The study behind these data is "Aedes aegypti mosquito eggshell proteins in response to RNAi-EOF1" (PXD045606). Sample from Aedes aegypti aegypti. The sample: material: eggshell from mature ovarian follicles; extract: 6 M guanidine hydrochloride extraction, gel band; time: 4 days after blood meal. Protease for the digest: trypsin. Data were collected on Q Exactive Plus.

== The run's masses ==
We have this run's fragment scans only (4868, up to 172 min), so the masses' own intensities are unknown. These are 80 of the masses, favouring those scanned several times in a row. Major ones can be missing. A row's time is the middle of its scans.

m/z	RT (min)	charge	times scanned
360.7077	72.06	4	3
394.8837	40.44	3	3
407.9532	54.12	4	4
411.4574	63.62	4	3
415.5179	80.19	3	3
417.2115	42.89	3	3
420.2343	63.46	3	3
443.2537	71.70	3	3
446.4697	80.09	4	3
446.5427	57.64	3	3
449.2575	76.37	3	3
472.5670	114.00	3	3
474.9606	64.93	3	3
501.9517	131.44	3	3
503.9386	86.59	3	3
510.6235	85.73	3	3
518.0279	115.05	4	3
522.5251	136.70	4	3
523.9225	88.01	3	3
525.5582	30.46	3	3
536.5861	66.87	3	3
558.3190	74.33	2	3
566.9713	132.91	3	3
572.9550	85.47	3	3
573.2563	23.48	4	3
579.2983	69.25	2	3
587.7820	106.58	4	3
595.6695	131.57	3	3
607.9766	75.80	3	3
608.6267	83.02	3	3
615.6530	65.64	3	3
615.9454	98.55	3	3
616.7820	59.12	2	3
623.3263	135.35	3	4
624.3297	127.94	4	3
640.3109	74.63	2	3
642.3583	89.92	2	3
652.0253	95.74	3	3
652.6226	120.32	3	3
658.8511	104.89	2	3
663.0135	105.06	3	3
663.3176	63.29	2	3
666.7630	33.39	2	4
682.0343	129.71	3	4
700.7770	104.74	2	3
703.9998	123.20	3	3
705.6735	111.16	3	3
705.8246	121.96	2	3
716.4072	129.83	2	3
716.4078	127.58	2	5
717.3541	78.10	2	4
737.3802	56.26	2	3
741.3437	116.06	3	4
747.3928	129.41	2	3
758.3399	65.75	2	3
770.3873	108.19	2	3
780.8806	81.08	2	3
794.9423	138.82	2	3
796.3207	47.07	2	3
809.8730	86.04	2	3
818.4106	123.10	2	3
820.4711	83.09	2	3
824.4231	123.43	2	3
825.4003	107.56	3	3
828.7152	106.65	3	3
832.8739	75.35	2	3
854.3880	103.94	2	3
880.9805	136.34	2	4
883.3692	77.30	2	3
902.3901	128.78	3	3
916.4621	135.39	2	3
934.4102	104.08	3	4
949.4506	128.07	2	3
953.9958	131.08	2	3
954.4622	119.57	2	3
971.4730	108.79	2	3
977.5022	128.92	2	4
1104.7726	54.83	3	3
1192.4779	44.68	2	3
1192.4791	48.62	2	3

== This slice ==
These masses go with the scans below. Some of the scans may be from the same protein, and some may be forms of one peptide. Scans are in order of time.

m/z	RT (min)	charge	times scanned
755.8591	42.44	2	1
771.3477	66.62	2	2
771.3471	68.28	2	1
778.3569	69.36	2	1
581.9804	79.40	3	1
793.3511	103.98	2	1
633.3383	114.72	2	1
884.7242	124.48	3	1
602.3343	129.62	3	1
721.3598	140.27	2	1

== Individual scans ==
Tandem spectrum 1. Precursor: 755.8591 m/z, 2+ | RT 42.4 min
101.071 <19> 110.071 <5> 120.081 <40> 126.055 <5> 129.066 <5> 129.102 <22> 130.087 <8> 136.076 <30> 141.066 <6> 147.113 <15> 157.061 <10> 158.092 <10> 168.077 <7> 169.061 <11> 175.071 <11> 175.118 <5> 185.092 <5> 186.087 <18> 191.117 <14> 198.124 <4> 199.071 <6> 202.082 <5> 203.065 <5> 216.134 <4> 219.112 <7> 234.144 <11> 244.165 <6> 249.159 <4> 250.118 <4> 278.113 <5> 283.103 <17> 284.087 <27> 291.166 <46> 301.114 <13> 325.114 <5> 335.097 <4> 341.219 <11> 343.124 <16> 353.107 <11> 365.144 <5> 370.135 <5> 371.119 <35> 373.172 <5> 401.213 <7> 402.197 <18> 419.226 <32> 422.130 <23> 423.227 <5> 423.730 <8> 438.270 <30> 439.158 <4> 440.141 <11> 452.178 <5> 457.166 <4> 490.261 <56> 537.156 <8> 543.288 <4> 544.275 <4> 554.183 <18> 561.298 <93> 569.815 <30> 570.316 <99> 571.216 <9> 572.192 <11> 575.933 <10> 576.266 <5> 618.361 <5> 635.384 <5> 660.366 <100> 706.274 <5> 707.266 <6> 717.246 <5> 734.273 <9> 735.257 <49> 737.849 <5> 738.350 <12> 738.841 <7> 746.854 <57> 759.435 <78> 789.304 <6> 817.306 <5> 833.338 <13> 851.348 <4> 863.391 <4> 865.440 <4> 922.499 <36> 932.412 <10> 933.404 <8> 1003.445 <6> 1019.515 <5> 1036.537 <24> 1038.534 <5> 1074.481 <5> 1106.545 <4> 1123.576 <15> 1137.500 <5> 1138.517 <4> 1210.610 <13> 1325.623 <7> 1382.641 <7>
Fragment annotation: y1 at 147.113, y2 at 234.144, y3 at 291.166, y4 at 419.226, y5 at 490.261, y6 at 561.298, y7 at 660.366, y8 at 759.435, y9 at 922.499, y10 at 1036.537, y11 at 1123.576, y12 at 1210.610, y13 at 1325.623, y14 at 1382.641, b2 at 186.087, b3 at 301.114, b8 at 851.348, y1-H2O at 129.102, y1-NH3 at 130.087, y2-H2O at 216.134, y4-H2O at 401.213, y4-NH3 at 402.197, y6-H2O at 543.288, y6-NH3 at 544.275, y10-NH3 at 1019.515, y11-NH3 at 1106.545, b2-H2O at 168.077, b2-NH3 at 169.061, b3-H2O at 283.103, b3-NH3 at 284.087, b4-H2O at 370.135, b4-NH3 at 371.119, b5-H2O at 457.166, b6-H2O at 571.216, b6-NH3 at 572.192, b7-H2O at 734.273, b7-NH3 at 735.257, b8-H2O at 833.338, b9-H2O at 932.412, b10-H2O at 1003.445, b11-H2O at 1074.481, a1 at 101.071, a2 at 158.092, prec-H2O(2+) at 746.854, SS-H2O internal at 157.061, SS internal at 175.071, SN internal at 202.082, DS internal at 203.065, NY-CO internal at 250.118, NY internal at 278.113, VVAA internal at 341.219, SNY internal at 365.144, SSNY internal at 452.178, imm(Y) at 136.076
Plausible peptides:
* QGDSSNYVVAAQGSK, probability 99%
Protein: Uncharacterized protein (5566895, A0A6I8T436)

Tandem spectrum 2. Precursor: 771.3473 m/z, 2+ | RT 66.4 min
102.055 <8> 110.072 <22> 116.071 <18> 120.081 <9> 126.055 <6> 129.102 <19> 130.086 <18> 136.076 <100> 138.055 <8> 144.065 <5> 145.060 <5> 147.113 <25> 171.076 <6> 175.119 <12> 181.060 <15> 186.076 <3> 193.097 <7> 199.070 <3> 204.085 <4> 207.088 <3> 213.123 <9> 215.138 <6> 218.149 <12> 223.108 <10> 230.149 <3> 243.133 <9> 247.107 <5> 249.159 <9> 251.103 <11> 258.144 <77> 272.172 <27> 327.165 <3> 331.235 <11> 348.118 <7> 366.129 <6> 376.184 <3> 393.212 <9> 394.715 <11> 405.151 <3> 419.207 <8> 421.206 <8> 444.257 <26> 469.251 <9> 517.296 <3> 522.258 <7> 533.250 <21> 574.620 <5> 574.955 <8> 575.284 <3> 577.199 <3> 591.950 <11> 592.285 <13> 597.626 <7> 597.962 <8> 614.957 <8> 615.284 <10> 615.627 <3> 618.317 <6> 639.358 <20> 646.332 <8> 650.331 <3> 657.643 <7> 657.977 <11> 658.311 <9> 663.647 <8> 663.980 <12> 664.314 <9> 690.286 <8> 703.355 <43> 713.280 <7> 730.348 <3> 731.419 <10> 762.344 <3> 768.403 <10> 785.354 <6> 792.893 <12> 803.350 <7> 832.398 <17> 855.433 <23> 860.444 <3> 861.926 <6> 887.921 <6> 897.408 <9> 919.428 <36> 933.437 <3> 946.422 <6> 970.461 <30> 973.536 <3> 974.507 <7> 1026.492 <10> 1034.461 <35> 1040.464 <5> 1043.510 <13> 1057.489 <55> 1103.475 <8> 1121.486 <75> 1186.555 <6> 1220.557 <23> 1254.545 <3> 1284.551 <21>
Fragment annotation: y1 at 175.119, y2 at 272.172, y3 at 419.207, y4 at 533.250, y5 at 646.332, y6 at 703.355, y7 at 832.398, y8 at 919.428, y9 at 1034.461, y10 at 1121.486, y11 at 1284.551, b2 at 145.060, b3 at 258.144, b4 at 421.206, y4-CH4SO at 469.251, y6-CH4SO at 639.358, y7-CH4SO at 768.403, y8-CH4SO at 855.433, y9-CH4SO at 970.461, y10-CH4SO at 1057.489, y10-H2O at 1103.475, y11-CH4SO at 1220.557, a3 at 230.149, a4 at 393.212, prec-H2O(2+) at 762.344, YSD-H2O internal at 348.118, YSD internal at 366.129, imm(E) at 102.055, imm(Y) at 136.076
Plausible peptides:
* SGLYSDSEGLNM[Oxidation]PR, probability 99%
Protein: Uncharacterized protein (5566895, A0A6I8T436)

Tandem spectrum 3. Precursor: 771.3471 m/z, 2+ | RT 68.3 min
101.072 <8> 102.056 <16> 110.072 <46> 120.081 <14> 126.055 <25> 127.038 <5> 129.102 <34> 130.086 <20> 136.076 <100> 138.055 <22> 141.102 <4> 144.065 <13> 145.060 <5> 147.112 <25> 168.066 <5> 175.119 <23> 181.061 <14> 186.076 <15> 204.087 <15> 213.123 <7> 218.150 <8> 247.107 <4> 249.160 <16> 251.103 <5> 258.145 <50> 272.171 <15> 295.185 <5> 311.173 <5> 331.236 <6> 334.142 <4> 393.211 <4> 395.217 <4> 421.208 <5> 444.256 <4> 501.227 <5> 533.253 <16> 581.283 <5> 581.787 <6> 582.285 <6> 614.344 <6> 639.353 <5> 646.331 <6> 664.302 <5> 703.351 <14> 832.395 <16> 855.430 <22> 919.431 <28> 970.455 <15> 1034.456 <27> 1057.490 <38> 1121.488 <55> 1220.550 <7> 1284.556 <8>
The same precursor as scan 2, but 2 min later. Shared peaks include scan 2's y4, y5, y6, y7, y8, y9, y10 and y11.
Fragment annotation: y1 at 175.119, y2 at 272.171, y4 at 533.253, y5 at 646.331, y6 at 703.351, y7 at 832.395, y8 at 919.431, y9 at 1034.456, y10 at 1121.488, y11 at 1284.556, b2 at 145.060, b3 at 258.145, b4 at 421.208, y6-CH4SO at 639.353, y8-CH4SO at 855.430, y9-CH4SO at 970.455, y10-CH4SO at 1057.490, y11-CH4SO at 1220.550, a4 at 393.211, YS internal at 251.103, imm(E) at 102.056, imm(Y) at 136.076
Plausible peptides:
* SGLYSDSEGLNM[Oxidation]PR, probability 99%
Protein: Uncharacterized protein (5566895, A0A6I8T436)

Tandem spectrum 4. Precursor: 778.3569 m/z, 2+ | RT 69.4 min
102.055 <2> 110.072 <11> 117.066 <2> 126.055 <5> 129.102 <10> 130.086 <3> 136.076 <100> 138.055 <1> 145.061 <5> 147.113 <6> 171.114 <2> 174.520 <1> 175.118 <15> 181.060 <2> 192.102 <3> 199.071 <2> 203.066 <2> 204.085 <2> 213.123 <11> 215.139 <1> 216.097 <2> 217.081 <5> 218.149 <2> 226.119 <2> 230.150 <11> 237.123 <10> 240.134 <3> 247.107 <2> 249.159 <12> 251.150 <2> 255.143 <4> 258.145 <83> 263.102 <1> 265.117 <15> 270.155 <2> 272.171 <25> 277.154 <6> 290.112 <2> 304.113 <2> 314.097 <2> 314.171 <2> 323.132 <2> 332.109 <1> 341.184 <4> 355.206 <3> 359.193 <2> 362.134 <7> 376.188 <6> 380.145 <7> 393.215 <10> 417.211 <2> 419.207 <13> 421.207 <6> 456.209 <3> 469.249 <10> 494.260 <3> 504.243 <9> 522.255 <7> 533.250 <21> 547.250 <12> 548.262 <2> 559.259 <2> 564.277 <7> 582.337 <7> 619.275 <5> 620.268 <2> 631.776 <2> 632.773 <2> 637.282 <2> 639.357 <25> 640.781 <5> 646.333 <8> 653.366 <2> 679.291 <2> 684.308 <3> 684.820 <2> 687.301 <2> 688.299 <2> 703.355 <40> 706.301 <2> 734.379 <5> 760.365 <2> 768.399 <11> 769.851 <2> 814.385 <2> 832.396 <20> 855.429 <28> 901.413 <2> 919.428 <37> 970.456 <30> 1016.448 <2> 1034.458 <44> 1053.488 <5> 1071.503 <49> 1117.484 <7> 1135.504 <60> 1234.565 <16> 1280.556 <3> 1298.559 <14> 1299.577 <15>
Fragment annotation: y1 at 175.118, y2 at 272.171, y3 at 419.207, y4 at 533.250, y5 at 646.333, y6 at 703.355, y7 at 832.396, y8 at 919.428, y9 at 1034.458, y10 at 1135.504, y11 at 1298.559, b2 at 145.061, b3 at 258.145, b4 at 421.207, b5 at 522.255, b6 at 637.282, y2-NH3 at 255.143, y3-CH4SO at 355.206, y4-CH4SO at 469.249, y5-CH4SO at 582.337, y6-CH4SO at 639.357, y7-CH4SO at 768.399, y7-H2O at 814.385, y8-CH4SO at 855.429, y8-H2O at 901.413, y9-CH4SO at 970.456, y9-H2O at 1016.448, y10-CH4SO at 1071.503, y10-H2O at 1117.484, y11-CH4SO at 1234.565, y11-H2O at 1280.556, y11-H2O(2+) at 640.781, b3-H2O at 240.134, b5-H2O at 504.243, b6-H2O at 619.275, b7-H2O at 706.301, a2 at 117.066, a3 at 230.150, a4 at 393.215, a5 at 494.260, GL internal at 171.114, TD-H2O internal at 199.071, DS internal at 203.066, TD internal at 217.081, YT-CO internal at 237.123, YT-H2O internal at 247.107, LY-CO internal at 249.159, YT internal at 265.117, LY internal at 277.154, TDS internal at 304.113, DSE-H2O internal at 314.097, DSE internal at 332.109, YTD-H2O internal at 362.134, YTD internal at 380.145, imm(E) at 102.055, imm(Y) at 136.076
Plausible peptides:
* SGLYTDSEGLNM[Oxidation]PR, probability 99%
Protein: a variant or close relative of Uncharacterized protein (5566895, A0A6I8T436)

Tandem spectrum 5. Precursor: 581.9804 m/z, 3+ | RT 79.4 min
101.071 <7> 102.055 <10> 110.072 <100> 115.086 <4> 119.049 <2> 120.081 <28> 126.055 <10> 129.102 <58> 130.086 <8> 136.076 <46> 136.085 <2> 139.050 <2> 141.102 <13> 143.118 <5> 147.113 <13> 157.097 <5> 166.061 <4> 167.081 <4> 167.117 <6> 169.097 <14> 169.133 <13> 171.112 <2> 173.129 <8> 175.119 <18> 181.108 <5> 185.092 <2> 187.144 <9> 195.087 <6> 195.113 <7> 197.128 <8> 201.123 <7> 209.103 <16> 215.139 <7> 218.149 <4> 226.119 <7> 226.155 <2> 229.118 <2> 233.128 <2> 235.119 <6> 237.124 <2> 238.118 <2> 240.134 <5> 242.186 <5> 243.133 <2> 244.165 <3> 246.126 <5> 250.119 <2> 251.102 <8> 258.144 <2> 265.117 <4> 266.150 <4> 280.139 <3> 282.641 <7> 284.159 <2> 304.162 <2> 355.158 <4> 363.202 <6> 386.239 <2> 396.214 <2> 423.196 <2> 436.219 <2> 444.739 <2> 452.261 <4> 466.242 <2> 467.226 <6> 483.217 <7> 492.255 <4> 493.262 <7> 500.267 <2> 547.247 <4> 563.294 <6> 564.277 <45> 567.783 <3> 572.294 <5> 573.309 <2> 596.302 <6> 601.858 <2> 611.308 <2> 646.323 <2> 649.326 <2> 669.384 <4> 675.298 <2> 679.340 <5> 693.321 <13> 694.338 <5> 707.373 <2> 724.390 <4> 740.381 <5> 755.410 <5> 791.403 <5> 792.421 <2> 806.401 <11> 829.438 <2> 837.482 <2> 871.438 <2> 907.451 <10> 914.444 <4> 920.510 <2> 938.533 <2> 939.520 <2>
Fragment annotation: y1 at 175.119, y2 at 304.162, y3 at 467.226, y4 at 564.277, y4(2+) at 282.641, y5 at 693.321, y6 at 806.401, y7 at 907.451, b2 at 242.186, b6 at 724.390, b7 at 837.482, b8 at 938.533, y4-NH3 at 547.247, y11-H2O(2+) at 694.338, b6-NH3 at 707.373, b8-H2O at 920.510, PQE internal at 355.158, PQEQ internal at 483.217, PQEQI internal at 596.302, imm(Q) at 101.071, imm(E) at 102.055, imm(Y) at 136.076
Plausible peptides:
* LKPQEQITLEPYER, probability 99%
Protein: rRNA 2'-O-methyltransferase fibrillarin (5573067, A0A903UL91)

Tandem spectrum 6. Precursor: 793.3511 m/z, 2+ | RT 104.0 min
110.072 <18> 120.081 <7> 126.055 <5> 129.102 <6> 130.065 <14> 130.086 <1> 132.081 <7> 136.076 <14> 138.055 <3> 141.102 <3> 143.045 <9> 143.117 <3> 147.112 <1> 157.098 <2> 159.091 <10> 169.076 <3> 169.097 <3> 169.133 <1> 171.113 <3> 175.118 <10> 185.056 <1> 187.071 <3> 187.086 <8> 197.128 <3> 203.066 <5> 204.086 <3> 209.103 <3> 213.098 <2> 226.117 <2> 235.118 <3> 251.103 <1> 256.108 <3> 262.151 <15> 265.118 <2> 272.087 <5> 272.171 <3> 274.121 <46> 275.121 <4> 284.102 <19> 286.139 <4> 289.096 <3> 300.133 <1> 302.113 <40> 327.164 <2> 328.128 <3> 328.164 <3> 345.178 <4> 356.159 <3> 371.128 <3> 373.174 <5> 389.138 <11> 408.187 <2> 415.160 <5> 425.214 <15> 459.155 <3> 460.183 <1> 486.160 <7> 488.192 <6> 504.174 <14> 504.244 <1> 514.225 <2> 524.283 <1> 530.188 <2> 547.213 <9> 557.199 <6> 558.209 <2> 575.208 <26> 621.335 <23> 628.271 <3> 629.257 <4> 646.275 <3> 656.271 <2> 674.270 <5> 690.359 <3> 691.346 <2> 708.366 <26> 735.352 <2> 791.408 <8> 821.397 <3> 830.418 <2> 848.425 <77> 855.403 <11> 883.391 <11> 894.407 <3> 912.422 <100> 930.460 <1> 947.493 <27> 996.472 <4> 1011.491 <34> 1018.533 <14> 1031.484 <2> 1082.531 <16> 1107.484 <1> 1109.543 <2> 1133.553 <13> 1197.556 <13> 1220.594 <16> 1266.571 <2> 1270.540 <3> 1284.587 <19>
Fragment annotation: y1 at 175.118, y2 at 262.151, y3 at 425.214, y4 at 524.283, y5 at 621.335, y6 at 708.366, y7 at 855.403, y8 at 912.422, y9 at 1011.491, y10 at 1082.531, y11 at 1197.556, y12 at 1284.587, b2 at 302.113, b4 at 504.174, b5 at 575.208, y3-NH3 at 408.187, y6-H2O at 690.359, y6-NH3 at 691.346, y7-CH4SO at 791.408, y8-CH4SO at 848.425, y8-H2O at 894.407, y9-CH4SO at 947.493, y10-CH4SO at 1018.533, y11-CH4SO at 1133.553, y12-CH4SO at 1220.594, y12-H2O at 1266.571, b2-H2O at 284.102, b4-H2O at 486.160, b5-H2O at 557.199, b6-H2O at 656.271, a2 at 274.121, a5 at 547.213, VG-CO internal at 129.102, AV-CO internal at 143.117, VG internal at 157.098, PV-CO internal at 169.133, AV internal at 171.113, SD-H2O internal at 185.056, DA internal at 187.071, PV internal at 197.128, SD internal at 203.066, YS internal at 251.103, DAV internal at 286.139, SDAV internal at 373.174, WSDA internal at 460.183, imm(Y) at 136.076, imm(W) at 159.091
Plausible peptides:
* DWSDAVGM[Oxidation]SPVYSR, probability 99%
Protein: Uncharacterized protein (5566895, A0A6I8T436)

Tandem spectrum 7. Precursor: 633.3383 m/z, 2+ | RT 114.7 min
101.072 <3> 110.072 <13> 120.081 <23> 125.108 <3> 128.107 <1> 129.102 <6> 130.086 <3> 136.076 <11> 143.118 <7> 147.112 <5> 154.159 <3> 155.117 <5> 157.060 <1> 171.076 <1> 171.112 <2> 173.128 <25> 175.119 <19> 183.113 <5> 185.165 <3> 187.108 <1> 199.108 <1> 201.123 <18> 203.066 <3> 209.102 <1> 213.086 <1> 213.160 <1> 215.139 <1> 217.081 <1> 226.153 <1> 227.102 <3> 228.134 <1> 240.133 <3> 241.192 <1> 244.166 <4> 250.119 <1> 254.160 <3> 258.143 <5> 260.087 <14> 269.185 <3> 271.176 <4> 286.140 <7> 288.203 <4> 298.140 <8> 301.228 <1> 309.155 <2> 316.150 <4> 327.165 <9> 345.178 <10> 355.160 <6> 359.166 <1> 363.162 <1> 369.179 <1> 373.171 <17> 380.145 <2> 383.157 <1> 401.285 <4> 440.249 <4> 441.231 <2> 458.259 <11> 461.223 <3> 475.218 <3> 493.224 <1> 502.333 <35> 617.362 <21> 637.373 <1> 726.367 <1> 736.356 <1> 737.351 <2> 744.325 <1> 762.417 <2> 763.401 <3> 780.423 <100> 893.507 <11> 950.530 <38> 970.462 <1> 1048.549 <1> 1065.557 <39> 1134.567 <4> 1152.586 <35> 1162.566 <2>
Fragment annotation: y1 at 175.119, y2 at 288.203, y3 at 401.285, y4 at 502.333, y5 at 617.362, y6 at 780.423, y7 at 893.507, y8 at 950.530, y9 at 1065.557, y10 at 1152.586, b2 at 201.123, b3 at 316.150, b4 at 373.171, y2-NH3 at 271.176, y6-H2O at 762.417, y6-NH3 at 763.401, y10-H2O at 1134.567, b2-H2O at 183.113, b3-H2O at 298.140, b4-H2O at 355.160, a2 at 173.128, a4 at 345.178, GI-CO internal at 143.118, GI internal at 171.112, SD internal at 203.066, TL internal at 215.139, DT internal at 217.081, SDG internal at 260.087, DGI internal at 286.140, YDT internal at 380.145, imm(Y) at 136.076
Plausible peptides:
* LSDGIYDTLIR, probability 99%
Protein: Programmed cell death protein 6 (AaeL_AAEL005910, A0A1S4FBZ3)

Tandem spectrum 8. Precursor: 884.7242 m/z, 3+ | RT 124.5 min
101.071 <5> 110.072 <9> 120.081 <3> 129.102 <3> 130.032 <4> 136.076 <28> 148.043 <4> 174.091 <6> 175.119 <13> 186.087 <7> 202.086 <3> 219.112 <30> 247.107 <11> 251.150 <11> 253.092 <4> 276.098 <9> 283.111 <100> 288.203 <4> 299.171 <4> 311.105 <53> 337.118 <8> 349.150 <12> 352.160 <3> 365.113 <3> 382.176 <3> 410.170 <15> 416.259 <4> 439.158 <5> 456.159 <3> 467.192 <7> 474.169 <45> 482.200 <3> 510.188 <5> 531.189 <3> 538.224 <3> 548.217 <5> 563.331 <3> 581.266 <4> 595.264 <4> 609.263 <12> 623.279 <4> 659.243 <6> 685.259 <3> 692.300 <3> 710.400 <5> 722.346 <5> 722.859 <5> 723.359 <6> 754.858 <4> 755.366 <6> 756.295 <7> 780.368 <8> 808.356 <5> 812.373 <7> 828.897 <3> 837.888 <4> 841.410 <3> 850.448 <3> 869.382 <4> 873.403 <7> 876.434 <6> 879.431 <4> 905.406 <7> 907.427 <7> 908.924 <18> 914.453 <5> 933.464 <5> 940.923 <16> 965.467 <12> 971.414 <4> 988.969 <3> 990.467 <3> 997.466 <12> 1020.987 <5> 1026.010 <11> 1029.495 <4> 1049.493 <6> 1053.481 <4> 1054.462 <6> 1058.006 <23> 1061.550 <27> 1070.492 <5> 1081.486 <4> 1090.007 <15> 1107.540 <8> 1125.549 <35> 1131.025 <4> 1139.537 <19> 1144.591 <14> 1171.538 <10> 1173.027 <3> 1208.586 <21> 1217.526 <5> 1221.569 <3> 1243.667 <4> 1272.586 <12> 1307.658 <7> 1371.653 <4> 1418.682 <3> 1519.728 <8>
Fragment annotation: y1 at 175.119, y3(2+) at 219.112, b2 at 276.098, b3 at 439.158, b20-H2O(2+) at 1173.027, imm(Q) at 101.071, imm(F) at 120.081, imm(Y) at 136.076
Plausible peptides:
* M[Oxidation]QYMDM[Oxidation]VVSESLRMWPAGAFDR, probability 20%
* M[Oxidation]QYMDMVVSESLRM[Oxidation]WPAGAFDR, probability 20%
* M[Oxidation]QYM[Oxidation]DMVVSESLRMWPAGAFDR, probability 20%
Protein: AAEL006802-PA (CYP9J22, Q174S5), if the peptide is right

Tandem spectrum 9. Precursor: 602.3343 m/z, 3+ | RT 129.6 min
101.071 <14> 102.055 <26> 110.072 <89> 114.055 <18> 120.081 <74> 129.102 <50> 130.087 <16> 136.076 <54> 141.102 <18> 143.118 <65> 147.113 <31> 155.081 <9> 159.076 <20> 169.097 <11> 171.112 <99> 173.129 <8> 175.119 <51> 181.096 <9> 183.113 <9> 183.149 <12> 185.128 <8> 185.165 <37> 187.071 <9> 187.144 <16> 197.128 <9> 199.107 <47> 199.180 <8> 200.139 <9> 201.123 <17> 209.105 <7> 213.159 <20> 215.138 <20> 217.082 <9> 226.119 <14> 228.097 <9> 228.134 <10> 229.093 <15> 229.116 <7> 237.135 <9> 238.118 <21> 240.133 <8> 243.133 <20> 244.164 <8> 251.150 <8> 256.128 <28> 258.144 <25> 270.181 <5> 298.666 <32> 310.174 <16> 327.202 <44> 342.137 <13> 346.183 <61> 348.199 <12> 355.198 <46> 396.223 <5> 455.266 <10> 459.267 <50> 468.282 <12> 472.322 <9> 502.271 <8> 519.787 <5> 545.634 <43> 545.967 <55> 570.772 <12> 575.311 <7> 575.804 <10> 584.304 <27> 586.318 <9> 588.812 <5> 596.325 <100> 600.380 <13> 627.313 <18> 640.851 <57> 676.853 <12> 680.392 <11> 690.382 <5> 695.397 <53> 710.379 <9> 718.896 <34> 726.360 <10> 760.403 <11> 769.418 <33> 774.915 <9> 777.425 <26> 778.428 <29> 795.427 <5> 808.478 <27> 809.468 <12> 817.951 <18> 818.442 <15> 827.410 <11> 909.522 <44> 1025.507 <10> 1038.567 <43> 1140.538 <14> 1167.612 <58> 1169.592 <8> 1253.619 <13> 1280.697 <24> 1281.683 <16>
Fragment annotation: y1 at 175.119, y3 at 346.183, y4 at 459.267, y5 at 596.325, y5(2+) at 298.666, y6 at 695.397, y6(2+) at 348.199, y7 at 808.478, y8 at 909.522, y8(2+) at 455.266, y9 at 1038.567, y9(2+) at 519.787, y10 at 1167.612, y10(2+) at 584.304, y11 at 1280.697, y11(2+) at 640.851, y12(2+) at 690.382, y13(2+) at 718.896, y14(2+) at 769.418, y15(2+) at 817.951, y15(3+) at 545.634, b2 at 171.112, y13-NH3(2+) at 710.379, a2 at 143.118, AP-CO internal at 141.102, TG internal at 159.076, AP internal at 169.097, PT-H2O internal at 181.096, VI-CO internal at 185.165, TL-CO internal at 187.144, TL-H2O internal at 197.128, PT internal at 199.107, VI internal at 213.159, TL internal at 215.138, VH internal at 237.135, PTG-H2O internal at 238.118, TGV-H2O internal at 240.133, IE internal at 243.133, HI internal at 251.150, PTG internal at 256.128, TGV internal at 258.144, GVI internal at 270.181, PTGV internal at 355.198, PTGVI internal at 468.282, imm(E) at 102.055, imm(H) at 110.072, y15(3+) M+1 at 545.967
Plausible peptides:
* VAPTGVIEETLVHIGNR, probability 99%
Protein: 2-oxoglutarate dehydrogenase complex component E1 (5568292, A0A6I8TD24)

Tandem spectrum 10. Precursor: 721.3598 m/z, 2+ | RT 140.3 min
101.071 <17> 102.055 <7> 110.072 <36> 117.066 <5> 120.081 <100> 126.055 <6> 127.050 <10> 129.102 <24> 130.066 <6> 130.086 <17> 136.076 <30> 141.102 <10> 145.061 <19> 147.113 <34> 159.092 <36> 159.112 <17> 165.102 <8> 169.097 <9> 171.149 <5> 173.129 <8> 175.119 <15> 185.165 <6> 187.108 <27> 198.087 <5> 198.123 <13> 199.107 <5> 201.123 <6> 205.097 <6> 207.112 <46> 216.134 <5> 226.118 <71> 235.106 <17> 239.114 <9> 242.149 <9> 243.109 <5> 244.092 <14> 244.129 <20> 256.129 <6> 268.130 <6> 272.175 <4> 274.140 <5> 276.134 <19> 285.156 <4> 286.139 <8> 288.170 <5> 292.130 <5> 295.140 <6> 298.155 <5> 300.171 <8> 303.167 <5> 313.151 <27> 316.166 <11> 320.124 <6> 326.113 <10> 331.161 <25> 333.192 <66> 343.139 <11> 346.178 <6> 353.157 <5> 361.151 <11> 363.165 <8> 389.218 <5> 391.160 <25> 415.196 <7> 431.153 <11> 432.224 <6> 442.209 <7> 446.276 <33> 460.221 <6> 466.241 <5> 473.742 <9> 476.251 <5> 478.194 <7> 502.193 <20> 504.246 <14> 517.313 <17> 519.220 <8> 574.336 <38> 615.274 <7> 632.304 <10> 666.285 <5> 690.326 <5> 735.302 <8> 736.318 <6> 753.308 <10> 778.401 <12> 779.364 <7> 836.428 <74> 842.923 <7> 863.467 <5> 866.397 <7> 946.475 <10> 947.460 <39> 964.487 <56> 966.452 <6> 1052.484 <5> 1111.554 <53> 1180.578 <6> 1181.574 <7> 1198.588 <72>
Fragment annotation: y1 at 147.113, y2 at 333.192, y3 at 446.276, y4 at 517.313, y5 at 574.336, y7 at 836.428, y8 at 964.487, y9 at 1111.554, y10 at 1198.588, b2 at 145.061, b3 at 244.129, b4 at 331.161, y1-H2O at 129.102, y1-NH3 at 130.086, y2-NH3 at 316.166, y8-H2O at 946.475, y8-NH3 at 947.460, y8-H2O(2+) at 473.742, y10-H2O at 1180.578, b2-H2O at 127.050, b3-H2O at 226.118, b4-H2O at 313.151, b5-H2O at 460.221, a2 at 117.066, a3 at 216.134, a4 at 303.167, SV-CO internal at 159.112, SV-H2O internal at 169.097, SV internal at 187.108, FG internal at 205.097, SF-CO internal at 207.112, SF internal at 235.106, GAL internal at 242.149, QD internal at 244.092, SVS-H2O internal at 256.129, LW-CO internal at 272.175, SVS internal at 274.140, FQ internal at 276.134, LW internal at 300.171, DFG internal at 320.124, SFQ internal at 363.165, FGAL internal at 389.218, FQD internal at 391.160, SFQD internal at 478.194, imm(Q) at 101.071, imm(F) at 120.081, imm(W) at 159.092, y10-H2O M+1 at 1181.574
Plausible peptides:
* GSVSFQDFGALWK, probability 99%
Protein: Programmed cell death protein 6 (AaeL_AAEL005910, A0A1S4FBZ3)

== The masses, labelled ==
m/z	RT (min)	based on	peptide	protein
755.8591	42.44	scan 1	QGDSSNYVVAAQGSK	Uncharacterized protein (A0A6I8T436)
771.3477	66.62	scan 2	SGLYSDSEGLNM[Oxidation]PR	Uncharacterized protein (A0A6I8T436)
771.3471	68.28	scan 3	SGLYSDSEGLNM[Oxidation]PR	Uncharacterized protein (A0A6I8T436)
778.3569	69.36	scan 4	SGLYTDSEGLNM[Oxidation]PR	a variant or close relative of Uncharacterized protein (A0A6I8T436)
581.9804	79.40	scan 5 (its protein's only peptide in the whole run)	LKPQEQITLEPYER	rRNA 2'-O-methyltransferase fibrillarin (A0A903UL91) (rests on one peptide)
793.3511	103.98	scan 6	DWSDAVGM[Oxidation]SPVYSR	Uncharacterized protein (A0A6I8T436)
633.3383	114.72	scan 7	LSDGIYDTLIR	Programmed cell death protein 6 (A0A1S4FBZ3)
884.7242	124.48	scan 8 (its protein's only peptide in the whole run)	M[Oxidation]QYMDM[Oxidation]VVSESLRMWPAGAFDR (only a guess)	CYP9J22, if the peptide is right (rests on one peptide)
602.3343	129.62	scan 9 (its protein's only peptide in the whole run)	VAPTGVIEETLVHIGNR	2-oxoglutarate dehydrogenase complex component E1 (A0A6I8TD24) (rests on one peptide)
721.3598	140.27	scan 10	GSVSFQDFGALWK	Programmed cell death protein 6 (A0A1S4FBZ3)

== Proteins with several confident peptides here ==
- Scans 1, 2, 3, 4 and 6: 4 peptides of Uncharacterized protein (5566895, A0A6I8T436) or of its close relatives.
- Scans 7 and 10: 2 peptides of Programmed cell death protein 6 (AaeL_AAEL005910, A0A1S4FBZ3). These scans cover residues 60-72 and 108-118 of its 174 residues.